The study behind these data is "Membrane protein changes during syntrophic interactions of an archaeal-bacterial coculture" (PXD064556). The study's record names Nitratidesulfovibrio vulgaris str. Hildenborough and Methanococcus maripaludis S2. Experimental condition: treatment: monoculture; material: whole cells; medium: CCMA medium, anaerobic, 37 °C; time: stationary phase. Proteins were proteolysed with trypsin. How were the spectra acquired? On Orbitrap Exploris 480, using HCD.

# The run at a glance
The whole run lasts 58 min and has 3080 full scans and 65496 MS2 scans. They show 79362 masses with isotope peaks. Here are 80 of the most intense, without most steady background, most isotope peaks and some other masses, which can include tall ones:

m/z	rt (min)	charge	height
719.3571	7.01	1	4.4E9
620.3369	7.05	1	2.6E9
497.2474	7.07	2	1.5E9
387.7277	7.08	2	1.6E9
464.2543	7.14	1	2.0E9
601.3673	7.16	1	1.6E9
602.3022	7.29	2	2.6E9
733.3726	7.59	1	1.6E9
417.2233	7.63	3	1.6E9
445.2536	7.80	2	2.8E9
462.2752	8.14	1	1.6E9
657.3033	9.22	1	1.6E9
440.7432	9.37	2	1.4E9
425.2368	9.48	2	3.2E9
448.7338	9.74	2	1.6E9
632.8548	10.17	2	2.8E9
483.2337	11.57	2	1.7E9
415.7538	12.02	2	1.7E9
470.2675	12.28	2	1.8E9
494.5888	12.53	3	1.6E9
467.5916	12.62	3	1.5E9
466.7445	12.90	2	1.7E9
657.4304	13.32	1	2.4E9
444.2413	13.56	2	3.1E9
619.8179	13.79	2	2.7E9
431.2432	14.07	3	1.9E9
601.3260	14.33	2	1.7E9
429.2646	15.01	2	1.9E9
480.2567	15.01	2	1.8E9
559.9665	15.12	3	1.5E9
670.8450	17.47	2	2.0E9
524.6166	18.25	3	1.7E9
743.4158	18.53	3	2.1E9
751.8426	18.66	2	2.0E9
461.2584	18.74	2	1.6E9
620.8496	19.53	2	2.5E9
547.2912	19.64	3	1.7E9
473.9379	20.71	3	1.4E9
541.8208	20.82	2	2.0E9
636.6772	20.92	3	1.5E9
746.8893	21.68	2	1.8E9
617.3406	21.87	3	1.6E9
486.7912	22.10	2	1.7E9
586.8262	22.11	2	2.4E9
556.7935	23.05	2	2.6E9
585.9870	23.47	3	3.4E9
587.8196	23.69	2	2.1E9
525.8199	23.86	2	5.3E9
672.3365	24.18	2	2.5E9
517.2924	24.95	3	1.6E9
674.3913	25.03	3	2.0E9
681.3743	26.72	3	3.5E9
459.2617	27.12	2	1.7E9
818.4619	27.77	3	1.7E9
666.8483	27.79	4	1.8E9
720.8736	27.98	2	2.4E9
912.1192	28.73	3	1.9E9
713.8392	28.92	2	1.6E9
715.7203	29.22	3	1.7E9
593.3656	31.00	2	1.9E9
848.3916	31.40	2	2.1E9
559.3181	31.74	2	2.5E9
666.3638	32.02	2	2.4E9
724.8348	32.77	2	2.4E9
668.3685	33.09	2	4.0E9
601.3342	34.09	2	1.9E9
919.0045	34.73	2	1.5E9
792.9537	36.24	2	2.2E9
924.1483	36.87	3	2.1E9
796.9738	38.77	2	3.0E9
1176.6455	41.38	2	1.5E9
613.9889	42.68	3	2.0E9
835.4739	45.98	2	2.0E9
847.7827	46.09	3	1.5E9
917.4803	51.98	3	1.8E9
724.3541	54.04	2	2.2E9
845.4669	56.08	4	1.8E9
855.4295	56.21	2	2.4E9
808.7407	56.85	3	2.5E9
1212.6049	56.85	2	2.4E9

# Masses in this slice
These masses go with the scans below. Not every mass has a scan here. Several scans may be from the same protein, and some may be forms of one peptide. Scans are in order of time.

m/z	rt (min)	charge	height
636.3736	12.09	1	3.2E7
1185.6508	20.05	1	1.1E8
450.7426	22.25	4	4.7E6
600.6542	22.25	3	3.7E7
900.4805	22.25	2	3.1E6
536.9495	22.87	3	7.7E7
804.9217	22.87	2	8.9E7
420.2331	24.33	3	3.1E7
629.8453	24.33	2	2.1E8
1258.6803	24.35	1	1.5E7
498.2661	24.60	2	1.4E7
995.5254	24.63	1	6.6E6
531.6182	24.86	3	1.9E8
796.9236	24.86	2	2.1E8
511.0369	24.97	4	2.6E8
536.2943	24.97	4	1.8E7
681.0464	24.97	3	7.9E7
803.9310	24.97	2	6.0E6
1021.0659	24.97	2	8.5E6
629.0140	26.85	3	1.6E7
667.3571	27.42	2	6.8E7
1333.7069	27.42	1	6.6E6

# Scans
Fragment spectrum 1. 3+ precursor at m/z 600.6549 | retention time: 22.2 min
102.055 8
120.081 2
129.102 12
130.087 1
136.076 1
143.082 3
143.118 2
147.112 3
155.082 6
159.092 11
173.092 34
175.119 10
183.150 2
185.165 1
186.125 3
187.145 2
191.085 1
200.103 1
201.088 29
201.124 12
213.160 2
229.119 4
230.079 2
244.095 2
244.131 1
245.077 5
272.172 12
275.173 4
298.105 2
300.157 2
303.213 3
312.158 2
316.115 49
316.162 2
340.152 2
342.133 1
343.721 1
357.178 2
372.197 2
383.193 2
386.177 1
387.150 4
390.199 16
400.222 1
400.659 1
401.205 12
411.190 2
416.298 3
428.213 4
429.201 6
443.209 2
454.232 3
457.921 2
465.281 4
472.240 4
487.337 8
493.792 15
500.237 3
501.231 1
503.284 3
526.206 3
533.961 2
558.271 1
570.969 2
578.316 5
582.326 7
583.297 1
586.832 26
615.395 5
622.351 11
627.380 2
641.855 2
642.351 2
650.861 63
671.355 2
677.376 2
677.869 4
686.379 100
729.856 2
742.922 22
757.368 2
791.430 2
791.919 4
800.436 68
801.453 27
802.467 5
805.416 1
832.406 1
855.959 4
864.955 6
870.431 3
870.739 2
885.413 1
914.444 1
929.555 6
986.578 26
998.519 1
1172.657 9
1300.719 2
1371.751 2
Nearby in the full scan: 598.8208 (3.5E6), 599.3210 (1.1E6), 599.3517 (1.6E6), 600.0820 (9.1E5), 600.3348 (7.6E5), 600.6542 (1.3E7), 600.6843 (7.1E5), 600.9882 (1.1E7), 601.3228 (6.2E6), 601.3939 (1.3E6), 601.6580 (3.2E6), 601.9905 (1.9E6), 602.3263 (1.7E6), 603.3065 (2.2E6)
Peaks accounted for:
| m/z | ion |
|---|---|
| 175.119 | y1 +R |
| 303.213 | y2 +K |
| 416.298 | y3 +I |
| 487.337 | y4 +A |
| 615.395 | y5 +Q |
| 343.721 | y6 2+ +A |
| 801.453 | y7 +D |
| 929.555 | y8 +K |
| 465.281 | y8 2+ |
| 986.578 | y9 +G |
| 493.792 | y9 2+ |
| 1172.657 | y10 +W |
| 586.832 | y10 2+ |
| 622.351 | y11 2+ +A |
| 1300.719 | y12 +G |
| 650.861 | y12 2+ |
| 1371.751 | y13 +A |
| 686.379 | y13 2+ |
| 742.922 | y14 2+ +I |
| 800.436 | y15 2+ +D |
| 533.961 | y15 3+ |
| 864.955 | y16 2+ +E |
| 201.088 | b2 +AE |
| 316.115 | b3 +D |
| 429.201 | b4 +I |
| 500.237 | b5 +A |
| 578.316 | y10-NH3 2+ |
| 641.855 | y12-H2O 2+ |
| 642.351 | y12-NH3 2+ |
| 677.376 | y13-H2O 2+ |
| 677.869 | y13-NH3 2+ |
| 791.430 | y15-H2O 2+ |
| 791.919 | y15-NH3 2+ |
| 855.959 | y16-H2O 2+ |
| 298.105 | b3-H2O |
| 411.190 | b4-H2O |
| 173.092 | a2 |
| 401.205 | a4 |
| 472.240 | a5 |
| 186.125 | internal GK |
| 200.103 | internal AQ |
| 201.124 | internal DI-CO |
| 229.119 | internal DI |
| 244.131 | internal KD |
| 245.077 | internal ED |
| 300.157 | internal DIA |
| 357.178 | internal DIAG |
| 102.055 | imm E |
| 159.092 | imm W |
Ranked matches:
#1 AEDIAGAWGKDAQAIKR [0.99]
Protein: Hydroxymethylglutaryl-CoA synthase (MMP1211, Q6LXY3) (or a close relative)

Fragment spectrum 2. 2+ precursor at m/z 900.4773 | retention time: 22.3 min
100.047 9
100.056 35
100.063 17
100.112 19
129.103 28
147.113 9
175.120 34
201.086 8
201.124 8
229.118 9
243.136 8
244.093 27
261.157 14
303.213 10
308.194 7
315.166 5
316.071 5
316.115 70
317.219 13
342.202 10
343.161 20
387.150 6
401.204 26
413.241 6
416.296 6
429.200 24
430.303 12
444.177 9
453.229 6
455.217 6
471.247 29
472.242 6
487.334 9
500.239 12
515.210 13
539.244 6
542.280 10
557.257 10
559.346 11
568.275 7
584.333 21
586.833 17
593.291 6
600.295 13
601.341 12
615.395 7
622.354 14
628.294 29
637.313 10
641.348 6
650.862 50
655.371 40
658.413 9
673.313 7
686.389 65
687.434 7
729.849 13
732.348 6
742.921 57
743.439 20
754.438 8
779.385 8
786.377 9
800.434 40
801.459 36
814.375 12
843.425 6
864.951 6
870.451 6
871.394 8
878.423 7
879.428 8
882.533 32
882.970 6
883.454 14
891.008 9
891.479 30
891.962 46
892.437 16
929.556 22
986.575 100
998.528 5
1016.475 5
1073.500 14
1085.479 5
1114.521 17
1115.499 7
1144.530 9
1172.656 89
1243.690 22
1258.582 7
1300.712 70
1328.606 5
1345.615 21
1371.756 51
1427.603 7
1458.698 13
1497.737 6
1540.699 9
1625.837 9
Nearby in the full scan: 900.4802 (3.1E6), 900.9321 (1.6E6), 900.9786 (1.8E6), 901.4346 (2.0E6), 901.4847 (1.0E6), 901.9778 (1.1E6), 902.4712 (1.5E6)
The same neutral mass as scan 1, in a different charge state and at about the same time. Shared peaks include that scan's y11 2+, y12, y12 2+, y13, y13 2+, y14 2+, y15 2+ and y16 2+.
Peaks accounted for:
| m/z | ion |
|---|---|
| 175.120 | y1 +R |
| 303.213 | y2 +K |
| 416.296 | y3 +I |
| 487.334 | y4 +A |
| 615.395 | y5 +Q |
| 801.459 | y7 +DA |
| 929.556 | y8 +K |
| 986.575 | y9 +G |
| 1172.656 | y10 +W |
| 586.833 | y10 2+ |
| 1243.690 | y11 +A |
| 622.354 | y11 2+ |
| 1300.712 | y12 +G |
| 650.862 | y12 2+ |
| 1371.756 | y13 +A |
| 686.389 | y13 2+ |
| 742.921 | y14 2+ +I |
| 800.434 | y15 2+ +D |
| 864.951 | y16 2+ +E |
| 201.086 | b2 +AE |
| 316.115 | b3 +D |
| 429.200 | b4 +I |
| 500.239 | b5 +A |
| 557.257 | b6 +G |
| 628.294 | b7 +A |
| 814.375 | b8 +W |
| 871.394 | b9 +G |
| 1114.521 | b11 +KD |
| 593.291 | b12 2+ +A |
| 1497.737 | b15 +QAI |
| 1625.837 | b16 +K |
| 539.244 | b6-H2O |
| 401.204 | a4 |
| 472.242 | a5 |
| 786.377 | a8 |
| 891.479 | parent-H2O 2+ |
| 891.962 | parent-NH3 2+ |
| 201.124 | internal DI-CO |
| 229.118 | internal DI |
| 315.166 | internal KDA |
Ranked matches:
#1 AEDIAGAWGKDAQAIKR [0.99]
Protein: Hydroxymethylglutaryl-CoA synthase (MMP1211, Q6LXY3) (or a close relative)

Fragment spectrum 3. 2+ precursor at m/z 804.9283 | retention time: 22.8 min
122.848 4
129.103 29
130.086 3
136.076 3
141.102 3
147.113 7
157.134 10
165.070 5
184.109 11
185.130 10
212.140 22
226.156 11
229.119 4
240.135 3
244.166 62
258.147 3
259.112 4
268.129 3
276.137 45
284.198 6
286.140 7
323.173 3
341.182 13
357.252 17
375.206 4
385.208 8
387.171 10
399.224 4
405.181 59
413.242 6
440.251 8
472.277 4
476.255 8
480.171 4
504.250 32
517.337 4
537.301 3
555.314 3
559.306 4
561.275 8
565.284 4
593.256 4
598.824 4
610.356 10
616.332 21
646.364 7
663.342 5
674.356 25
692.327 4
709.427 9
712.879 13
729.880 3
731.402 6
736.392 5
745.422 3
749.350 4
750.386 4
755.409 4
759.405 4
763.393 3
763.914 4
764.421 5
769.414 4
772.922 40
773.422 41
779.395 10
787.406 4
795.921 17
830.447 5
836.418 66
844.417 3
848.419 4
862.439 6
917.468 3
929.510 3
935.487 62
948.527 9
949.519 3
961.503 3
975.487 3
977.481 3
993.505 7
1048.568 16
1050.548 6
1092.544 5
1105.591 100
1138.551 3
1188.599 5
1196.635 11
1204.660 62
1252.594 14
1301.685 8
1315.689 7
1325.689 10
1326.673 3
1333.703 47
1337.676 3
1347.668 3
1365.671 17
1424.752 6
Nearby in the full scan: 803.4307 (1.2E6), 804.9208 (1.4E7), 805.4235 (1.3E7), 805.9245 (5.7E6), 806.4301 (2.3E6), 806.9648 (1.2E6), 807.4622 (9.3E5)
Peaks accounted for:
| m/z | ion |
|---|---|
| 147.113 | y1 +K |
| 244.166 | y2 +P |
| 357.252 | y3 +L |
| 472.277 | y4 +D |
| 559.306 | y5 +S |
| 616.332 | y6 +G |
| 779.395 | y7 +Y |
| 836.418 | y8 +G |
| 935.487 | y9 +V |
| 1048.568 | y10 +I |
| 1105.591 | y11 +G |
| 1204.660 | y12 +V |
| 1333.703 | y13 +E |
| 731.402 | y14 2+ +K |
| 276.137 | b2 +M(+15.99)K |
| 405.181 | b3 +E |
| 504.250 | b4 +V |
| 561.275 | b5 +G |
| 674.356 | b6 +I |
| 773.422 | b7 +V |
| 830.447 | b8 +G |
| 993.505 | b9 +Y |
| 1252.594 | b12 +GSD |
| 1365.671 | b13 +L |
| 129.103 | y1-H2O |
| 130.086 | y1-NH3 |
| 226.156 | y2-H2O |
| 917.468 | y9-H2O |
| 1315.689 | y13-H2O |
| 212.140 | b2-CH4SO |
| 259.112 | b2-NH3 |
| 341.182 | b3-CH4SO |
| 387.171 | b3-H2O |
| 440.251 | b4-CH4SO |
| 610.356 | b6-CH4SO |
| 709.427 | b7-CH4SO |
| 755.409 | b7-H2O |
| 929.510 | b9-CH4SO |
| 1188.599 | b12-CH4SO |
| 1347.668 | b13-H2O |
| 476.255 | a4 |
| 646.364 | a6 |
| 1337.676 | a13 |
| 772.922 | parent-CH4SO 2+ |
| 795.921 | parent-H2O 2+ |
| 229.119 | internal EV |
| 240.135 | internal KE-H2O |
| 258.147 | internal KE |
| 268.129 | internal EVG-H2O |
| 286.140 | internal EVG |
| 399.224 | internal EVGI |
| 136.076 | imm Y |
Ranked matches:
#1 M(+15.99)KEVGIVGYGSDLPK [0.90]
Protein: Hydroxymethylglutaryl-CoA synthase (MMP1211, Q6LXY3) (or a close relative)
Probable co-eluting peptide: AIVEFTGKMDLKEK (2+, m/z 804.95): b2 185.130, b3 284.198, b4 413.242, y4 517.337, y8 948.527, b10 1092.544, y10 1196.635, y11 1325.689, y12 1424.752

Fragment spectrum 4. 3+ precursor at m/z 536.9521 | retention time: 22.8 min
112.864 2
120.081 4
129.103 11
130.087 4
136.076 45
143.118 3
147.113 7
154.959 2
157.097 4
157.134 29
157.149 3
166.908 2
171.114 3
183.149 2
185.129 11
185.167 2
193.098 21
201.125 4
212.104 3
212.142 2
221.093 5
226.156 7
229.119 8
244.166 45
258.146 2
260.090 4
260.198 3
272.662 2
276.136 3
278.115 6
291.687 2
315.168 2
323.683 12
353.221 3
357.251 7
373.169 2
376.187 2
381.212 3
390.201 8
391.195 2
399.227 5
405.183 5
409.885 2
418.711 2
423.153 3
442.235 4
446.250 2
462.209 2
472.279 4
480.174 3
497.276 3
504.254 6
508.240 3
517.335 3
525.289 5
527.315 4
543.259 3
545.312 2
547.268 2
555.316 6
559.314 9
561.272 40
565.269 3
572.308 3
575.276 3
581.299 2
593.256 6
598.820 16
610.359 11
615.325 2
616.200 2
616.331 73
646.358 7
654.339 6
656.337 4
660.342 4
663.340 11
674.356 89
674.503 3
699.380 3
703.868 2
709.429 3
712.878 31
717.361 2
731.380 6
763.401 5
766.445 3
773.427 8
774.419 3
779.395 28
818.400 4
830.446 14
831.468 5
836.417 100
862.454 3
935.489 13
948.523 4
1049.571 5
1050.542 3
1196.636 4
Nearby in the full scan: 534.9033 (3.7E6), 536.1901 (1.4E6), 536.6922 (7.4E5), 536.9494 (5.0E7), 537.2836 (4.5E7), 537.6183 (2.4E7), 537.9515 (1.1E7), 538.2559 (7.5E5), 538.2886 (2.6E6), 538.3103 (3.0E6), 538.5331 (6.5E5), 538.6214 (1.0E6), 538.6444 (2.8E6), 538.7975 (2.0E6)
Same neutral mass as scan 3, in a different charge state and at about the same time. Recurring here: scan 3's y2, y3, y4, y5, y6, y7, y8 and y9.
Peaks accounted for:
| m/z | ion |
|---|---|
| 147.113 | y1 +K |
| 244.166 | y2 +P |
| 357.251 | y3 +L |
| 472.279 | y4 +D |
| 559.314 | y5 +S |
| 616.331 | y6 +G |
| 779.395 | y7 +Y |
| 390.201 | y7 2+ |
| 836.417 | y8 +G |
| 418.711 | y8 2+ |
| 935.489 | y9 +V |
| 276.136 | b2 +M(+15.99)K |
| 405.183 | b3 +E |
| 504.254 | b4 +V |
| 561.272 | b5 +G |
| 674.356 | b6 +I |
| 773.427 | b7 +V |
| 830.446 | b8 +G |
| 1050.542 | b10 +YG |
| 129.103 | y1-H2O |
| 130.087 | y1-NH3 |
| 226.156 | y2-H2O |
| 818.400 | y8-H2O |
| 212.142 | b2-CH4SO |
| 497.276 | b5-CH4SO |
| 543.259 | b5-H2O |
| 610.359 | b6-CH4SO |
| 709.429 | b7-CH4SO |
| 766.445 | b8-CH4SO |
| 646.358 | a6 |
| 143.118 | internal GI-CO |
| 157.097 | internal VG |
| 171.114 | internal GI |
| 193.098 | internal GY-CO |
| 201.125 | internal EV-CO |
| 221.093 | internal GY |
| 229.119 | internal EV |
| 258.146 | internal KE |
| 260.090 | internal GSD |
| 278.115 | internal GYG |
| 399.227 | internal EVGI |
| 423.153 | internal YGSD |
| 136.076 | imm Y |
Ranked matches:
#1 M(+15.99)KEVGIVGYGSDLPK [0.99]
Protein: Hydroxymethylglutaryl-CoA synthase (MMP1211, Q6LXY3) (or a close relative)
Probable co-eluting peptide: AIVEFTGKMDLKEK (3+, m/z 536.96): b2 185.129, y4 517.335, y6 763.401, y8 948.523, y9 1049.571, y10 1196.636

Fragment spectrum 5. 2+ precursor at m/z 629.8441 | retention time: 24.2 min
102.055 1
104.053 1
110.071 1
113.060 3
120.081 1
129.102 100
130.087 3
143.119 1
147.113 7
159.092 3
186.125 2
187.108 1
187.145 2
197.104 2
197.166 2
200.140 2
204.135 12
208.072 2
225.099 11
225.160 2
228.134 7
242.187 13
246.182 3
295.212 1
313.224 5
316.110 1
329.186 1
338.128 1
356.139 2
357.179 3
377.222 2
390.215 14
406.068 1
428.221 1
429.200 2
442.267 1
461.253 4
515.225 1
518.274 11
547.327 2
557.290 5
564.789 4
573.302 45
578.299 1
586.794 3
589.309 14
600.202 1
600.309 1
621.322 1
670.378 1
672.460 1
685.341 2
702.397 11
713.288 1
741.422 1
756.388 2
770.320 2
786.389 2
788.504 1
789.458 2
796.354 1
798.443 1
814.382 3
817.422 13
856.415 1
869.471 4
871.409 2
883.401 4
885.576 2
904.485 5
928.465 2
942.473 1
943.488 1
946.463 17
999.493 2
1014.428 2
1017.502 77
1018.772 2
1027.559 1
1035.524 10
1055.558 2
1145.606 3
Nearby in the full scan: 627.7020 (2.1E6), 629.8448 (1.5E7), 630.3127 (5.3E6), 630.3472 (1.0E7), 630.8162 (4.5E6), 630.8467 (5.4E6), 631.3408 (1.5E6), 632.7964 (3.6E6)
Peaks accounted for:
| m/z | ion |
|---|---|
| 147.113 | y1 +K |
| 204.135 | y2 +G |
| 390.215 | y3 +W |
| 461.253 | y4 +A |
| 518.274 | y5 +G |
| 589.309 | y6 +A |
| 702.397 | y7 +I |
| 817.422 | y8 +D |
| 946.463 | y9 +E |
| 1017.502 | y10 +A |
| 1145.606 | y11 +K |
| 573.302 | y11 2+ |
| 242.187 | b2 +IK |
| 313.224 | b3 +A |
| 442.267 | b4 +E |
| 557.290 | b5 +D |
| 670.378 | b6 +I |
| 741.422 | b7 +A |
| 798.443 | b8 +G |
| 869.471 | b9 +A |
| 1055.558 | b10 +W |
| 129.102 | y1-H2O |
| 130.087 | y1-NH3 |
| 186.125 | y2-H2O |
| 187.108 | y2-NH3 |
| 928.465 | y9-H2O |
| 999.493 | y10-H2O |
| 564.789 | y11-NH3 2+ |
| 225.160 | b2-NH3 |
| 295.212 | b3-H2O |
| 1027.559 | a10 |
| 621.322 | parent-NH3 2+ |
| 200.140 | internal KA |
| 357.179 | internal DIAG |
| 429.200 | internal AEDI |
| 102.055 | imm E |
| 159.092 | imm W |
Ranked matches:
#1 IKAEDIAGAWGK [0.99]
Protein: Hydroxymethylglutaryl-CoA synthase (MMP1211, Q6LXY3) (or a close relative)

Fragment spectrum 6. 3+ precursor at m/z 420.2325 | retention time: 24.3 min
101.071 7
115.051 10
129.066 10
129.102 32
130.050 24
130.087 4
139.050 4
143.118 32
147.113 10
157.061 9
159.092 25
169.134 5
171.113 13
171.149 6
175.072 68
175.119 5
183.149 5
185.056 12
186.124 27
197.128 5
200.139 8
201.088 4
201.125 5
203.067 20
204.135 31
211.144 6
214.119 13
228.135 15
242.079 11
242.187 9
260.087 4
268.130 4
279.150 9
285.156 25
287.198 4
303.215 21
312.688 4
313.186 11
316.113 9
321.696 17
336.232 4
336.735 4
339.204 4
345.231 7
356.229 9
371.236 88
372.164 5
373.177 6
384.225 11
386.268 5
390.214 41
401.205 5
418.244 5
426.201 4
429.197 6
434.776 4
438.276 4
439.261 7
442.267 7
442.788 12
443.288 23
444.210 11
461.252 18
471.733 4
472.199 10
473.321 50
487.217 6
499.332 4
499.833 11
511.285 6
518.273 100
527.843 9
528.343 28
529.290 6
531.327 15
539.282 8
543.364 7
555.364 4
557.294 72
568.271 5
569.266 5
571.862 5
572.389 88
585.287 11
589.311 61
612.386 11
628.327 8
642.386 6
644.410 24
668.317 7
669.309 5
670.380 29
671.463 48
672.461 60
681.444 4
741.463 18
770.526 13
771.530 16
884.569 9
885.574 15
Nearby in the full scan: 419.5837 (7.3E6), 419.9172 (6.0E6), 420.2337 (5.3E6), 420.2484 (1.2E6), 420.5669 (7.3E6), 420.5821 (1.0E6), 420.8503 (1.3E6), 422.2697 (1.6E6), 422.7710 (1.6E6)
The same neutral mass as scan 5, at another charge and at about the same time. Recurring here: scan 5's b5, b6, y1, y2, y3, y4, y5 and y6.
Peaks accounted for:
| m/z | ion |
|---|---|
| 147.113 | y1 +K |
| 204.135 | y2 +G |
| 390.214 | y3 +W |
| 461.252 | y4 +A |
| 518.273 | y5 +G |
| 589.311 | y6 +A |
| 242.187 | b2 +IK |
| 442.267 | b4 +AE |
| 557.294 | b5 +D |
| 279.150 | b5 2+ |
| 670.380 | b6 +I |
| 129.102 | y1-H2O |
| 130.087 | y1-NH3 |
| 186.124 | y2-H2O |
| 539.282 | b5-H2O |
| 642.386 | a6 |
| 313.186 | internal IAGA |
| 316.113 | internal AED |
| 429.197 | internal AEDI |
| 444.210 | internal KAED |
| 159.092 | imm W |
Ranked matches:
#1 IKAEDIAGAWGK [0.99]
Protein: Hydroxymethylglutaryl-CoA synthase (MMP1211, Q6LXY3) (or a close relative)
Probable co-eluting peptide: DSGLNVVVGLRK (3+, m/z 419.58): b2 203.067, b3 260.087, y2 303.215, y4 473.321, b5 487.217, y5 572.389, y7 770.526, y8 884.569

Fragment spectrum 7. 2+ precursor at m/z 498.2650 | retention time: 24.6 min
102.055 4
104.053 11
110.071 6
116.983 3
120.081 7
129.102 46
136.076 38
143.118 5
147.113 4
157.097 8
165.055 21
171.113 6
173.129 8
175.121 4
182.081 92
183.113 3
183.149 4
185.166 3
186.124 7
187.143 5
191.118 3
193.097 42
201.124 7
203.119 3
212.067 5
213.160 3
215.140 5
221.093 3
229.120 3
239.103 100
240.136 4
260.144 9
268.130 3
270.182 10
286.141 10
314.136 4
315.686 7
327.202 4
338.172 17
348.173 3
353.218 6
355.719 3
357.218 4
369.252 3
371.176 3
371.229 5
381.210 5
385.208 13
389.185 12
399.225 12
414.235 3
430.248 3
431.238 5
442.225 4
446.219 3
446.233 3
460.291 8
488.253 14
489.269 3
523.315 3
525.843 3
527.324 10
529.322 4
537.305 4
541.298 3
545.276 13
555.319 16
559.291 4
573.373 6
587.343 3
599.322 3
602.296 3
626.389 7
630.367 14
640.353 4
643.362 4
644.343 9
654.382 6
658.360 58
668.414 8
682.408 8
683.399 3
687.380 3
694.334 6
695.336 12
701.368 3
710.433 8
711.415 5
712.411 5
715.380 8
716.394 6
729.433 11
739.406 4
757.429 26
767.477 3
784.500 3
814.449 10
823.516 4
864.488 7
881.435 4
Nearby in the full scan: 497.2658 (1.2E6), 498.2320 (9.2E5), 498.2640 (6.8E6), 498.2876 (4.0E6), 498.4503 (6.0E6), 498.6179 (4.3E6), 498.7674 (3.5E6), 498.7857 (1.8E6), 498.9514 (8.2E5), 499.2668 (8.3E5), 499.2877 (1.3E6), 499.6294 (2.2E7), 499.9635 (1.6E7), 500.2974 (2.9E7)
Peaks accounted for:
| m/z | ion |
|---|---|
| 182.081 | y1 +Y |
| 239.103 | y2 +G |
| 338.172 | y3 +V |
| 864.488 | y8 |
| 260.144 | b2 +MK |
| 389.185 | b3 +E |
| 488.253 | b4 +V |
| 545.276 | b5 +G |
| 658.360 | b6 +I |
| 757.429 | b7 +V |
| 814.449 | b8 +G |
| 221.093 | y2-H2O |
| 371.176 | b3-H2O |
| 640.353 | b6-H2O |
| 630.367 | a6 |
| 729.433 | a7 |
| 129.102 | internal VG-CO |
| 143.118 | internal GI-CO |
| 157.097 | internal VG |
| 171.113 | internal GI |
| 185.166 | internal IV-CO |
| 201.124 | internal EV-CO |
| 213.160 | internal IV |
| 229.120 | internal EV |
| 268.130 | internal EVG-H2O |
| 270.182 | internal VGI |
| 286.141 | internal EVG |
| 327.202 | internal GIVG |
| 369.252 | internal VGIV |
| 399.225 | internal EVGI |
| 414.235 | internal KEVG |
| 102.055 | imm E |
| 104.053 | imm M |
| 136.076 | imm Y |
Ranked matches:
#1 MKEVGIVGY [0.99]
Protein: Hydroxymethylglutaryl-CoA synthase (MMP1211, Q6LXY3) (or a close relative)

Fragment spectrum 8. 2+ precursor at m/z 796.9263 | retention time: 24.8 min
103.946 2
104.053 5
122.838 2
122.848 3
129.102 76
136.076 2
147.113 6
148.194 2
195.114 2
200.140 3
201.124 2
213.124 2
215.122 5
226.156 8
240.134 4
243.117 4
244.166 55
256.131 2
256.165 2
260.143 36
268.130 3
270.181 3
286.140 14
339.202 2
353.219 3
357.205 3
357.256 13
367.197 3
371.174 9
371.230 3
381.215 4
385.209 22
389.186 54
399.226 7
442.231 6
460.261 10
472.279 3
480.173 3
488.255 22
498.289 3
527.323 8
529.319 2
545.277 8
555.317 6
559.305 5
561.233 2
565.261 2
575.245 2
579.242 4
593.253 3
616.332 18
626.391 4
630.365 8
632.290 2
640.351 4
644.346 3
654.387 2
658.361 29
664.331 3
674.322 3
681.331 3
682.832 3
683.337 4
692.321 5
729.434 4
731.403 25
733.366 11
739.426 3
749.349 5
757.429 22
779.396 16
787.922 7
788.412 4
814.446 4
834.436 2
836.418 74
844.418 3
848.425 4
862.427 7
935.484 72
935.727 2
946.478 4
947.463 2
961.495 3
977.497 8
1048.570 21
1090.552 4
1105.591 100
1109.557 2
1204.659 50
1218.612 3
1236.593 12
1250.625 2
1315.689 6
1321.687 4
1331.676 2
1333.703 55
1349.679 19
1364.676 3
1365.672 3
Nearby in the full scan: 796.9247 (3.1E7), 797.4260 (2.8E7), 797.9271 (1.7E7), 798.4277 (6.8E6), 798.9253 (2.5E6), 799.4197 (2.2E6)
Against scan 4, this peptide measures about 16.00 Da lighter. Recurring here: that scan's y1, y2, y4, y5, y6, y7, y8 and y9. Shifted by that mass: scan 4's b2 to 260.143, b3 to 389.186, b4 to 488.255, b5 to 545.277, b6 to 658.361.
Peaks accounted for:
| m/z | ion |
|---|---|
| 147.113 | y1 +K |
| 244.166 | y2 +P |
| 472.279 | y4 +DL |
| 559.305 | y5 +S |
| 616.332 | y6 +G |
| 779.396 | y7 +Y |
| 836.418 | y8 +G |
| 935.484 | y9 +V |
| 1048.570 | y10 +I |
| 1105.591 | y11 +G |
| 1204.659 | y12 +V |
| 1333.703 | y13 +E |
| 731.403 | y14 2+ +K |
| 260.143 | b2 +MK |
| 389.186 | b3 +E |
| 488.255 | b4 +V |
| 545.277 | b5 +G |
| 658.361 | b6 +I |
| 757.429 | b7 +V |
| 814.446 | b8 +G |
| 1236.593 | b12 |
| 1349.679 | b13 +L |
| 129.102 | y1-H2O |
| 226.156 | y2-H2O |
| 1315.689 | y13-H2O |
| 243.117 | b2-NH3 |
| 371.174 | b3-H2O |
| 640.351 | b6-H2O |
| 739.426 | b7-H2O |
| 1331.676 | b13-H2O |
| 460.261 | a4 |
| 630.365 | a6 |
| 729.434 | a7 |
| 1321.687 | a13 |
| 787.922 | parent-H2O 2+ |
| 788.412 | parent-NH3 2+ |
| 268.130 | internal EVG-H2O |
| 270.181 | internal VGI |
| 286.140 | internal EVG |
| 399.226 | internal EVGI |
| 104.053 | imm M |
| 136.076 | imm Y |
Ranked matches:
#1 MKEVGIVGYGSDLPK [0.99]
Protein: Hydroxymethylglutaryl-CoA synthase (MMP1211, Q6LXY3) (or a close relative)

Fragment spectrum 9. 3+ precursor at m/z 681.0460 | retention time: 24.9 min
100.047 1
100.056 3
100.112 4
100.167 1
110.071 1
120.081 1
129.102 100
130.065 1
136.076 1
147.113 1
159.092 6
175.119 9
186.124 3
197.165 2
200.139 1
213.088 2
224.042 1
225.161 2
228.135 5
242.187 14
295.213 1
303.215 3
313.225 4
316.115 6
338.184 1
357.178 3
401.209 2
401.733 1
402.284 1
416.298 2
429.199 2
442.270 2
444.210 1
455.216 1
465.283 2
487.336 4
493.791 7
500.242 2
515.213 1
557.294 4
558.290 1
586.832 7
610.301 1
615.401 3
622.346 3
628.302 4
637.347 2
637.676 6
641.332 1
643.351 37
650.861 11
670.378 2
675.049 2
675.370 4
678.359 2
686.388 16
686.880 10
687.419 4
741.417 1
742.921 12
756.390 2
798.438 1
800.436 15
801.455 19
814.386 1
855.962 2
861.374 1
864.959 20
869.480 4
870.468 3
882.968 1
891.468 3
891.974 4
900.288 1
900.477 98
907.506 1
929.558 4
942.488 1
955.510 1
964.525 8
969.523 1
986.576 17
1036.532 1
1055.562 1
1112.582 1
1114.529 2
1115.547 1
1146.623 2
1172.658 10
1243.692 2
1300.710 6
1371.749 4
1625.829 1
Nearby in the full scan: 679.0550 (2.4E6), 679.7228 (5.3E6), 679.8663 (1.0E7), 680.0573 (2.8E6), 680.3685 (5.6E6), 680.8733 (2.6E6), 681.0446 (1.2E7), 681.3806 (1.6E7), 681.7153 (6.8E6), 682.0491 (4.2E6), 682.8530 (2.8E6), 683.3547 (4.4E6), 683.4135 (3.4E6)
Against scan 1, this peptide measures about 241.17 Da heavier. Recurring here: that scan's y11 2+, y12, y12 2+, y13, y13 2+, y14 2+, y15 2+ and y16 2+. Shifted by that mass: that scan's b2 to 442.270 (b4 here), b3 to 557.294 (b5 here), b4 to 670.378 (b6 here), b5 to 741.417 (b7 here).
Peaks accounted for:
| m/z | ion |
|---|---|
| 175.119 | y1 +R |
| 303.215 | y2 +K |
| 416.298 | y3 +I |
| 487.336 | y4 +A |
| 615.401 | y5 +Q |
| 801.455 | y7 +DA |
| 929.558 | y8 +K |
| 465.283 | y8 2+ |
| 986.576 | y9 +G |
| 493.791 | y9 2+ |
| 1172.658 | y10 +W |
| 586.832 | y10 2+ |
| 1243.692 | y11 +A |
| 622.346 | y11 2+ |
| 1300.710 | y12 +G |
| 650.861 | y12 2+ |
| 1371.749 | y13 +A |
| 686.388 | y13 2+ |
| 742.921 | y14 2+ +I |
| 800.436 | y15 2+ +D |
| 864.959 | y16 2+ +E |
| 900.477 | y17 2+ +A |
| 964.525 | y18 2+ +K |
| 643.351 | y18 3+ |
| 242.187 | b2 +IK |
| 313.225 | b3 +A |
| 442.270 | b4 +E |
| 557.294 | b5 +D |
| 670.378 | b6 +I |
| 741.417 | b7 +A |
| 798.438 | b8 +G |
| 869.480 | b9 +A |
| 1055.562 | b10 +W |
| 1112.582 | b11 +G |
| 678.359 | b13 2+ +KD |
| 1625.829 | b16 +AQA |
| 200.139 | y3-NH3 2+ |
| 855.962 | y16-H2O 2+ |
| 891.468 | y17-H2O 2+ |
| 955.510 | y18-H2O 2+ |
| 225.161 | b2-NH3 |
| 295.213 | b3-H2O |
| 675.049 | parent-H2O 3+ |
| 675.370 | parent-NH3 3+ |
| 186.124 | internal GK |
| 316.115 | internal AED |
| 357.178 | internal DIAG |
| 429.199 | internal AEDI |
| 444.210 | internal KAED |
| 159.092 | imm W |
| 891.974 | y17-H2O 2+ 13C |
Ranked matches:
#1 IKAEDIAGAWGKDAQAIKR [0.99]
Protein: Hydroxymethylglutaryl-CoA synthase (MMP1211, Q6LXY3) (or a close relative)

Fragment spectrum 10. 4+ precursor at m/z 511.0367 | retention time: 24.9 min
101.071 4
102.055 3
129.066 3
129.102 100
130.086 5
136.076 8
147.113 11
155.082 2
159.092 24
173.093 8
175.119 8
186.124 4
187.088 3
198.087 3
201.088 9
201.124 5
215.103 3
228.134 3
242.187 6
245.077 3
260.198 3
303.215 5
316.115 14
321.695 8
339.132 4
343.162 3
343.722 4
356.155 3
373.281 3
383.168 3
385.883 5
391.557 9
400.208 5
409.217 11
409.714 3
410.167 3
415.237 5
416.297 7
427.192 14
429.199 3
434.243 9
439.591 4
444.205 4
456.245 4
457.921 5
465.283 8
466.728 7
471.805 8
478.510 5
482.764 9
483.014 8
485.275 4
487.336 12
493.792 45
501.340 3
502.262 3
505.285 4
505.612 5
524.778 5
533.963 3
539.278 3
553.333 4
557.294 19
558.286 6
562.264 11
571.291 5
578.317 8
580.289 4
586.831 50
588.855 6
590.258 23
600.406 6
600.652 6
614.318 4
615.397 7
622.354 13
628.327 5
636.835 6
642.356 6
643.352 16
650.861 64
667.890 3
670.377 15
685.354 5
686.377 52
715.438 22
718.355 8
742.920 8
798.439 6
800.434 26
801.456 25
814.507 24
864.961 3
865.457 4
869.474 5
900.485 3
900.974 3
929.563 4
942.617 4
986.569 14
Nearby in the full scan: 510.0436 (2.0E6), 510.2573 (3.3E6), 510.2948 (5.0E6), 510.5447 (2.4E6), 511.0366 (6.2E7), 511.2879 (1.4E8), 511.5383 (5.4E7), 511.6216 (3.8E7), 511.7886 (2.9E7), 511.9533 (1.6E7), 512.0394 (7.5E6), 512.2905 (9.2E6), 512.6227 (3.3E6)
Same neutral mass as scan 9, at another charge and at about the same time. Recurring here: scan 9's y11 2+, y12 2+, y13 2+, y14 2+, y15 2+, y16 2+, y17 2+ and y18 3+.
Peaks accounted for:
| m/z | ion |
|---|---|
| 175.119 | y1 +R |
| 303.215 | y2 +K |
| 416.297 | y3 +I |
| 487.336 | y4 +A |
| 615.397 | y5 +Q |
| 343.722 | y6 2+ +A |
| 801.456 | y7 +D |
| 929.563 | y8 +K |
| 465.283 | y8 2+ |
| 986.569 | y9 +G |
| 493.792 | y9 2+ |
| 586.831 | y10 2+ +W |
| 391.557 | y10 3+ |
| 622.354 | y11 2+ +A |
| 415.237 | y11 3+ |
| 650.861 | y12 2+ +G |
| 434.243 | y12 3+ |
| 686.377 | y13 2+ +A |
| 457.921 | y13 3+ |
| 742.920 | y14 2+ +I |
| 800.434 | y15 2+ +D |
| 533.963 | y15 3+ |
| 864.961 | y16 2+ +E |
| 900.485 | y17 2+ +A |
| 600.652 | y17 3+ |
| 643.352 | y18 3+ +K |
| 482.764 | y18 4+ |
| 242.187 | b2 +IK |
| 557.294 | b5 +AED |
| 670.377 | b6 +I |
| 798.439 | b8 +AG |
| 869.474 | b9 +A |
| 485.275 | y9-NH3 2+ |
| 578.317 | y10-NH3 2+ |
| 642.356 | y12-NH3 2+ |
| 539.278 | b5-H2O |
| 129.066 | internal AG |
| 173.093 | internal AE-CO |
| 186.124 | internal GK |
| 201.088 | internal AE |
| 245.077 | internal ED |
| 316.115 | internal AED |
| 429.199 | internal AEDI |
| 101.071 | imm Q |
| 102.055 | imm E |
| 159.092 | imm W |
| 483.014 | y18 4+ 13C |
| 865.457 | y16 2+ 13C |
Ranked matches:
#1 IKAEDIAGAWGKDAQAIKR [0.99]
Protein: Hydroxymethylglutaryl-CoA synthase (MMP1211, Q6LXY3) (or a close relative)

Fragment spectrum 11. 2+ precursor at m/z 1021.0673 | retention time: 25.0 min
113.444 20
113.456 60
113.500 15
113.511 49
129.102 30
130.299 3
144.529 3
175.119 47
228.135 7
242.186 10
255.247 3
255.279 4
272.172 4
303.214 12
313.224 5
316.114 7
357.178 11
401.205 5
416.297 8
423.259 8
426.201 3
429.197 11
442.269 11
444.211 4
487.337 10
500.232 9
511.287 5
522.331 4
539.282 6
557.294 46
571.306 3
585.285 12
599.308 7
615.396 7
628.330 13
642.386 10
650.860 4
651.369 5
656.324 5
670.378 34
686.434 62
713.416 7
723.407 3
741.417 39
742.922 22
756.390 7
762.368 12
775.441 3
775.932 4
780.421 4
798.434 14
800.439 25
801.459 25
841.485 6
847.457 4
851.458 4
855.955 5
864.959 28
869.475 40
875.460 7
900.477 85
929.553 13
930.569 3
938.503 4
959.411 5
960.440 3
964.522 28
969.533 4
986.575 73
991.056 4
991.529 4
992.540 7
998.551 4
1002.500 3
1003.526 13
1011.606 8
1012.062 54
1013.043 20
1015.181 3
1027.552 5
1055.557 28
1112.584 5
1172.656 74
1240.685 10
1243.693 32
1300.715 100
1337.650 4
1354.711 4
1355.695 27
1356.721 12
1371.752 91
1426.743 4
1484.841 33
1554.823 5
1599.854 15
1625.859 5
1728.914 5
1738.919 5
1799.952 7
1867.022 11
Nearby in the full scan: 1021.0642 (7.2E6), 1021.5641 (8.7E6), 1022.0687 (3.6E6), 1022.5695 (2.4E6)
Same neutral mass as scan 10, in a different charge state and at about the same time. The peaks in common include scan 10's y7, y8, y9, y12 2+, y14 2+, y15 2+, y16 2+ and y17 2+.
Peaks accounted for:
| m/z | ion |
|---|---|
| 175.119 | y1 +R |
| 303.214 | y2 +K |
| 416.297 | y3 +I |
| 487.337 | y4 +A |
| 615.396 | y5 +Q |
| 686.434 | y6 +A |
| 801.459 | y7 +D |
| 929.553 | y8 +K |
| 986.575 | y9 +G |
| 1172.656 | y10 +W |
| 1243.693 | y11 +A |
| 1300.715 | y12 +G |
| 650.860 | y12 2+ |
| 1371.752 | y13 +A |
| 1484.841 | y14 +I |
| 742.922 | y14 2+ |
| 1599.854 | y15 +D |
| 800.439 | y15 2+ |
| 1728.914 | y16 +E |
| 864.959 | y16 2+ |
| 1799.952 | y17 +A |
| 900.477 | y17 2+ |
| 964.522 | y18 2+ +K |
| 242.186 | b2 +IK |
| 313.224 | b3 +A |
| 442.269 | b4 +E |
| 557.294 | b5 +D |
| 670.378 | b6 +I |
| 741.417 | b7 +A |
| 798.434 | b8 +G |
| 869.475 | b9 +A |
| 1055.557 | b10 +W |
| 1112.584 | b11 +G |
| 1240.685 | b12 +K |
| 1355.695 | b13 +D |
| 1426.743 | b14 +A |
| 1738.919 | b17 +QAI |
| 1867.022 | b18 +K |
| 1354.711 | y13-NH3 |
| 855.955 | y16-H2O 2+ |
| 539.282 | b5-H2O |
| 723.407 | b7-H2O |
| 780.421 | b8-H2O |
| 851.458 | b9-H2O |
| 642.386 | a6 |
| 713.416 | a7 |
| 841.485 | a9 |
| 1012.062 | parent-H2O 2+ |
| 316.114 | internal AED |
| 357.178 | internal DIAG |
| 429.197 | internal AEDI |
| 444.211 | internal KAED |
Ranked matches:
#1 IKAEDIAGAWGKDAQAIKR [0.99]
Protein: Hydroxymethylglutaryl-CoA synthase (MMP1211, Q6LXY3) (or a close relative)

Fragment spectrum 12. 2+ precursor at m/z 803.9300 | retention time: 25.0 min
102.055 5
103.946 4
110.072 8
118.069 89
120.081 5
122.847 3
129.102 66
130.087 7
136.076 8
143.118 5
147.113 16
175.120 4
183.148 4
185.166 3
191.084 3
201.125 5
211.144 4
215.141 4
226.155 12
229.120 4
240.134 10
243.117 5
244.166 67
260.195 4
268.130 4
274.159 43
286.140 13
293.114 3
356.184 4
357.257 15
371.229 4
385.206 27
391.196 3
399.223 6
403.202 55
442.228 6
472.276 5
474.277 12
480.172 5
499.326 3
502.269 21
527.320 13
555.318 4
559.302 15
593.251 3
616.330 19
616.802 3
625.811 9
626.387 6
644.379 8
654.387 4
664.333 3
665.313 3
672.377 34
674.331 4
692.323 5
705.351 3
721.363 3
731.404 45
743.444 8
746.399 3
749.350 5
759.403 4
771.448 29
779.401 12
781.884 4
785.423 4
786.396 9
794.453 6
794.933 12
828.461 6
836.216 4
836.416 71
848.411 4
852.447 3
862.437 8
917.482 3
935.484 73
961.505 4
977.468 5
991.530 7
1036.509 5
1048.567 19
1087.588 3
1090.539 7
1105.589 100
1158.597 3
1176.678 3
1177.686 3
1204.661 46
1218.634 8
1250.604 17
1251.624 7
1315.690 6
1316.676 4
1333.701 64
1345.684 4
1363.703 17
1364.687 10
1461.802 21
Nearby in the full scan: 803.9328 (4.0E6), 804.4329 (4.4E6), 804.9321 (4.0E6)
Peaks accounted for: nothing assigned
Ranked matches: no reliable match

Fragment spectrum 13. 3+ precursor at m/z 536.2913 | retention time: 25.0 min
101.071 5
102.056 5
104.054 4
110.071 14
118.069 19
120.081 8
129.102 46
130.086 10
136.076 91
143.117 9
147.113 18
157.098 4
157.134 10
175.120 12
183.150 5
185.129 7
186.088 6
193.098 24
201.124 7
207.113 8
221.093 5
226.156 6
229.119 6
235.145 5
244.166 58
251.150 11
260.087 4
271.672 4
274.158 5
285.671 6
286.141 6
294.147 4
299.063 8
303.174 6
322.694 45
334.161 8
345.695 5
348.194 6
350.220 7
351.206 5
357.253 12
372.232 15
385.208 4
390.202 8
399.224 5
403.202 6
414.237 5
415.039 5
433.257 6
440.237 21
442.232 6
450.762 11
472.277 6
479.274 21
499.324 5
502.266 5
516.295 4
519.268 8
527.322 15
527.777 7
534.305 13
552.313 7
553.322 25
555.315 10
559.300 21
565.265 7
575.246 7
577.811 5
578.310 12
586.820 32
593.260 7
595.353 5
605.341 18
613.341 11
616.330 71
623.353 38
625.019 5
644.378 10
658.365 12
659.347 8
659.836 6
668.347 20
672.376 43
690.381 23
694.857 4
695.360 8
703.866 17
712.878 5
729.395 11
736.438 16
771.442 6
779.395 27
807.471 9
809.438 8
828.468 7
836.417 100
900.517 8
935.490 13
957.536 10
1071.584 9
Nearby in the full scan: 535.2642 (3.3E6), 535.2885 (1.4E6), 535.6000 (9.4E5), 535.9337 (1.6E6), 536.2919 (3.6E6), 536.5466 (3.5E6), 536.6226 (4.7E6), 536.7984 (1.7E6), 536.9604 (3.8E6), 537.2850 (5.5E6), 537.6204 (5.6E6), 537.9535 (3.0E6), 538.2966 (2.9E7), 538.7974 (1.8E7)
Relative to scan 8, this peptide measures about 14.01 Da heavier. Recurring here: that scan's y1, y2, y4, y6, y7, y8 and y9. Moved by the same mass: scan 8's b2 to 274.158, b3 to 403.202, b4 to 502.266, b6 to 672.376, b7 to 771.442.
Peaks accounted for:
| m/z | ion |
|---|---|
| 147.113 | y1 +K |
| 244.166 | y2 +P |
| 357.253 | y3 +L |
| 472.277 | y4 +D |
| 616.330 | y6 +GS |
| 779.395 | y7 +Y |
| 390.202 | y7 2+ |
| 836.417 | y8 +G |
| 935.490 | y9 +V |
| 274.158 | b2 +MK(+14.02) |
| 403.202 | b3 +E |
| 502.266 | b4 +V |
| 672.376 | b6 +GI |
| 771.442 | b7 +V |
| 828.468 | b8 +G |
| 129.102 | y1-H2O |
| 130.086 | y1-NH3 |
| 226.156 | y2-H2O |
| 193.098 | b3-H2O 2+ |
| 644.378 | a6 |
| 260.087 | internal GSD |
| 286.141 | internal EVG |
| 399.224 | internal EVGI |
| 102.056 | imm E |
| 104.054 | imm M |
| 136.076 | imm Y |
Ranked matches:
#1 MK(+14.02)EVGIVGYGSDLPK [0.85]
#2 anything else [0.15]
Protein: Hydroxymethylglutaryl-CoA synthase (MMP1211, Q6LXY3) (or a close relative)

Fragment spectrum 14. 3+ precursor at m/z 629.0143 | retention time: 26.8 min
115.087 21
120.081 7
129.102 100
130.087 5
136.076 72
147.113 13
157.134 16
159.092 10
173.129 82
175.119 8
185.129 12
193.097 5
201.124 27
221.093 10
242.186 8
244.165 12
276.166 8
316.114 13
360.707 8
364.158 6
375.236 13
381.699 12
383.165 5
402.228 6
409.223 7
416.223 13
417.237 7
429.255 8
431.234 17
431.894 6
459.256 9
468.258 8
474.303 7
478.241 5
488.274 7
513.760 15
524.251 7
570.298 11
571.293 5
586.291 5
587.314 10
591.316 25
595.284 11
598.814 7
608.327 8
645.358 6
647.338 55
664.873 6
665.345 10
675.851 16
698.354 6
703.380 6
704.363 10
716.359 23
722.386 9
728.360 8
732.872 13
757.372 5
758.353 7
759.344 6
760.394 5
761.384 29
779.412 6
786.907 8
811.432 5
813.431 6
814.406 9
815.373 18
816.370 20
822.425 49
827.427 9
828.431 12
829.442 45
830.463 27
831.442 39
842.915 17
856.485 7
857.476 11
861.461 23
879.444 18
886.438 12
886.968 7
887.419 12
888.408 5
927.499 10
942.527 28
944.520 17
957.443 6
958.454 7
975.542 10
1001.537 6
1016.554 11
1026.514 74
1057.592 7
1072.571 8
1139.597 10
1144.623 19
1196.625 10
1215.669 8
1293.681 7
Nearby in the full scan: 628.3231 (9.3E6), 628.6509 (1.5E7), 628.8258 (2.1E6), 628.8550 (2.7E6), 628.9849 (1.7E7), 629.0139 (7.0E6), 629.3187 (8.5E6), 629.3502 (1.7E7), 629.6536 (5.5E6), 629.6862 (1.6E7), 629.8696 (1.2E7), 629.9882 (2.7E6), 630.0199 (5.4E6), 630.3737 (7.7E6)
Against scan 9, this peptide measures about 156.10 Da lighter. The peaks in common include that scan's b2. Shifted by that mass, divided by the ion's charge: scan 9's y7 to 645.358 (y6 here), y10 to 1016.554 (y9 here), y12 to 1144.623 (y11 here), y13 2+ to 608.327 (y12 2+ here), y14 2+ to 664.873 (y13 2+ here).
Peaks accounted for:
| m/z | ion |
|---|---|
| 147.113 | y1 +K |
| 645.358 | y6 |
| 1016.554 | y9 +WGK |
| 1144.623 | y11 +GA |
| 608.327 | y12 2+ +A |
| 664.873 | y13 2+ +I |
| 722.386 | y14 2+ +D |
| 786.907 | y15 2+ +E |
| 822.425 | y16 2+ +A |
| 591.316 | y17 3+ +K |
| 242.186 | b2 +IK |
| 129.102 | y1-H2O |
| 130.087 | y1-NH3 |
| 159.092 | imm W |
Ranked matches:
#1 IKAEDIAGAWGKDAQAIK [0.90]
Protein: Hydroxymethylglutaryl-CoA synthase (MMP1211, Q6LXY3) (or a close relative)
Probable co-eluting peptide: DAGENKIVVAAGYADAYR (3+, m/z 628.32): y1 175.119, y3 409.223, y4 524.251, y5 595.284, b7 728.360, y6 758.353, y7 815.373, b8 827.427, y9 957.443

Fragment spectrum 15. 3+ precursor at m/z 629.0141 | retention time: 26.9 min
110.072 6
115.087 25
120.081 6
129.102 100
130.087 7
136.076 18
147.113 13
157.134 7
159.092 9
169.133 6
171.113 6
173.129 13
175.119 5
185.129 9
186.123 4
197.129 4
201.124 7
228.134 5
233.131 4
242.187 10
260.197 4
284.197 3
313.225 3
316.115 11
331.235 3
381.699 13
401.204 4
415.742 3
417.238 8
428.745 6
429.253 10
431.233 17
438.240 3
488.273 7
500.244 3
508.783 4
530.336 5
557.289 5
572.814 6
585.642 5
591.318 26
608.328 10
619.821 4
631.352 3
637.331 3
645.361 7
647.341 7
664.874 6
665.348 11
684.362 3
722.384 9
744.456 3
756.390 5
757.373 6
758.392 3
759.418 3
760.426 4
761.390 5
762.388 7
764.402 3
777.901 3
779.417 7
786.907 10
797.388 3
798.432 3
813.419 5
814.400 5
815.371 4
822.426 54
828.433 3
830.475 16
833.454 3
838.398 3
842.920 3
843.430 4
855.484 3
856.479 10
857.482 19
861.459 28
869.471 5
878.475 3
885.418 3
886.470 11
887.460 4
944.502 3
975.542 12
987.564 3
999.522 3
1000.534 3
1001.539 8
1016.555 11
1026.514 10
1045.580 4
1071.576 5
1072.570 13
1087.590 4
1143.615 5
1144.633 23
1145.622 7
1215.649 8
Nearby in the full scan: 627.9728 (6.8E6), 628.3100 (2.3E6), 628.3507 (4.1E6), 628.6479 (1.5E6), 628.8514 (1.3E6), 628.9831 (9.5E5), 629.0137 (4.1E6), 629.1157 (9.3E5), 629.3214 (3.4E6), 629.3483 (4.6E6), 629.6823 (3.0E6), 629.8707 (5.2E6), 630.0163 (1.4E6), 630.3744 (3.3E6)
The same precursor as scan 14 and at about the same time. Recurring here: that scan's y6, y9, y12 2+, y13 2+, y14 2+, y15 2+, y16 2+ and y17 3+.
Peaks accounted for:
| m/z | ion |
|---|---|
| 147.113 | y1 +K |
| 260.197 | y2 +I |
| 331.235 | y3 +A |
| 530.336 | y5 +AQ |
| 645.361 | y6 +D |
| 830.475 | y8 +GK |
| 415.742 | y8 2+ |
| 1016.555 | y9 +W |
| 508.783 | y9 2+ |
| 1087.590 | y10 +A |
| 572.814 | y11 2+ +G |
| 1215.649 | y12 +A |
| 608.328 | y12 2+ |
| 664.874 | y13 2+ +I |
| 722.384 | y14 2+ +D |
| 786.907 | y15 2+ +E |
| 822.426 | y16 2+ +A |
| 886.470 | y17 2+ +K |
| 591.318 | y17 3+ |
| 242.187 | b2 +IK |
| 313.225 | b3 +A |
| 557.289 | b5 +ED |
| 798.432 | b8 +IAG |
| 869.471 | b9 +A |
| 777.901 | b15 2+ |
| 813.419 | b16 2+ +A |
| 129.102 | y1-H2O |
| 130.087 | y1-NH3 |
| 999.522 | y9-NH3 |
| 861.459 | b17-NH3 2+ |
| 316.115 | internal AED |
| 159.092 | imm W |
| 1000.534 | y9-NH3 13C |
Ranked matches:
#1 IKAEDIAGAWGKDAQAIK [0.99]
Protein: Hydroxymethylglutaryl-CoA synthase (MMP1211, Q6LXY3) (or a close relative)

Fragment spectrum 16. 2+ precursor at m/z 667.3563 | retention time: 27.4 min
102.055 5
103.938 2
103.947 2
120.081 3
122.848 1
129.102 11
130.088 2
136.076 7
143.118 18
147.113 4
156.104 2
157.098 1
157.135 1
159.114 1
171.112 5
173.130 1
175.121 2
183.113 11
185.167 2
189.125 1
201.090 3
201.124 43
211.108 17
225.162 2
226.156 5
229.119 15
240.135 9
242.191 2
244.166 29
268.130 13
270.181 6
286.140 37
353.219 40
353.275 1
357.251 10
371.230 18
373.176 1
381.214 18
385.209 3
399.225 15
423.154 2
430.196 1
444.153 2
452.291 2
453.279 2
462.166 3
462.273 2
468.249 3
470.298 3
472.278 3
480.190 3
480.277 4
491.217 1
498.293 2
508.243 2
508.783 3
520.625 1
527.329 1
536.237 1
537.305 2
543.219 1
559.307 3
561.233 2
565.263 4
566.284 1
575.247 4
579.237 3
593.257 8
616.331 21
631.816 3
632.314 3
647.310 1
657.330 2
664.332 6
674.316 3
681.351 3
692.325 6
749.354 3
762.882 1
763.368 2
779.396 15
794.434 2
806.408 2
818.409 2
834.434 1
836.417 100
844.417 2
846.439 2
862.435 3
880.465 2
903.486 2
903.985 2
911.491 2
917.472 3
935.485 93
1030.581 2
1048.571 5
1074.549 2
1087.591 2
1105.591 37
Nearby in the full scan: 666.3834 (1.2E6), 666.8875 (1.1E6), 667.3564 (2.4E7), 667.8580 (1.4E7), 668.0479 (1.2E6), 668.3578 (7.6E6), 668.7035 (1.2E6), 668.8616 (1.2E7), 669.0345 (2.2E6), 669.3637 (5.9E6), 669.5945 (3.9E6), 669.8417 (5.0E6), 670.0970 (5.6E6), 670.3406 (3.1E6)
Relative to scan 8, this peptide measures about 259.14 Da lighter. Shared peaks include scan 8's y4, y5, y6, y7, y8, y9, y10 and y11. Moved by the same mass: that scan's b4 to 229.119 (b2 here), b5 to 286.140 (b3 here), b6 to 399.225 (b4 here), b7 to 498.293 (b5 here).
Peaks accounted for:
| m/z | ion |
|---|---|
| 147.113 | y1 +K |
| 244.166 | y2 +P |
| 357.251 | y3 +L |
| 472.278 | y4 +D |
| 559.307 | y5 +S |
| 616.331 | y6 +G |
| 779.396 | y7 +Y |
| 836.417 | y8 +G |
| 935.485 | y9 +V |
| 468.249 | y9 2+ |
| 1048.571 | y10 +I |
| 1105.591 | y11 +G |
| 229.119 | b2 +EV |
| 286.140 | b3 +G |
| 399.225 | b4 +I |
| 498.293 | b5 +V |
| 862.435 | b9 |
| 129.102 | y1-H2O |
| 130.088 | y1-NH3 |
| 226.156 | y2-H2O |
| 818.409 | y8-H2O |
| 917.472 | y9-H2O |
| 1087.591 | y11-H2O |
| 211.108 | b2-H2O |
| 268.130 | b3-H2O |
| 381.214 | b4-H2O |
| 537.305 | b6-H2O |
| 844.417 | b9-H2O |
| 102.055 | a1 |
| 201.124 | a2 |
| 371.230 | a4 |
| 470.298 | a5 |
| 834.434 | a9 |
| 143.118 | internal GI-CO |
| 157.098 | internal VG |
| 171.112 | internal GI |
| 270.181 | internal VGI |
| 423.154 | internal YGSD |
| 136.076 | imm Y |
Ranked matches:
#1 EVGIVGYGSDLPK [0.99]
Protein: Hydroxymethylglutaryl-CoA synthase (MMP1211, Q6LXY3) (or a close relative)

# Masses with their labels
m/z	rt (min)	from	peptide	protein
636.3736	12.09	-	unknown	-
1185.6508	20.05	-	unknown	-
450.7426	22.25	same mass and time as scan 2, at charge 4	AEDIAGAWGKDAQAIKR	MMP1211 (or a close relative)
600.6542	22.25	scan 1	AEDIAGAWGKDAQAIKR	MMP1211 (or a close relative)
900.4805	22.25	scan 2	AEDIAGAWGKDAQAIKR	MMP1211 (or a close relative)
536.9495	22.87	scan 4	M(+15.99)KEVGIVGYGSDLPK	MMP1211 (or a close relative)
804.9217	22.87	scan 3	M(+15.99)KEVGIVGYGSDLPK	MMP1211 (or a close relative)
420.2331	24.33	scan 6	IKAEDIAGAWGK	MMP1211 (or a close relative)
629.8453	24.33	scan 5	IKAEDIAGAWGK	MMP1211 (or a close relative)
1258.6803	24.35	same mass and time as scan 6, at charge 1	IKAEDIAGAWGK	MMP1211 (or a close relative)
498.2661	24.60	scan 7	MKEVGIVGY	MMP1211 (or a close relative)
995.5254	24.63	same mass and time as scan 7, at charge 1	MKEVGIVGY	MMP1211 (or a close relative)
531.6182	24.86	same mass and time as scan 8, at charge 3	MKEVGIVGYGSDLPK	MMP1211 (or a close relative)
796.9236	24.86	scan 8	MKEVGIVGYGSDLPK	MMP1211 (or a close relative)
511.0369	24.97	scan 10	IKAEDIAGAWGKDAQAIKR	MMP1211 (or a close relative)
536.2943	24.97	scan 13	MK(+14.02)EVGIVGYGSDLPK	MMP1211 (or a close relative)
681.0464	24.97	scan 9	IKAEDIAGAWGKDAQAIKR	MMP1211 (or a close relative)
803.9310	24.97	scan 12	unknown	-
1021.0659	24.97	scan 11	IKAEDIAGAWGKDAQAIKR	MMP1211 (or a close relative)
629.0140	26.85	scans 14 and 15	IKAEDIAGAWGKDAQAIK	MMP1211 (or a close relative)
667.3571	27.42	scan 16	EVGIVGYGSDLPK	MMP1211 (or a close relative)
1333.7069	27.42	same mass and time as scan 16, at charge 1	EVGIVGYGSDLPK	MMP1211 (or a close relative)

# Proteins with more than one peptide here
- Scans 1, 2, 3, 4, 5, 6, 7, 8, 9, 10, 11, 13, 14, 15 and 16: 7 peptides of Hydroxymethylglutaryl-CoA synthase (MMP1211, Q6LXY3). These scans cover residues 1-15 and 18-36 of its 349 residues. Each could also come from a close relative.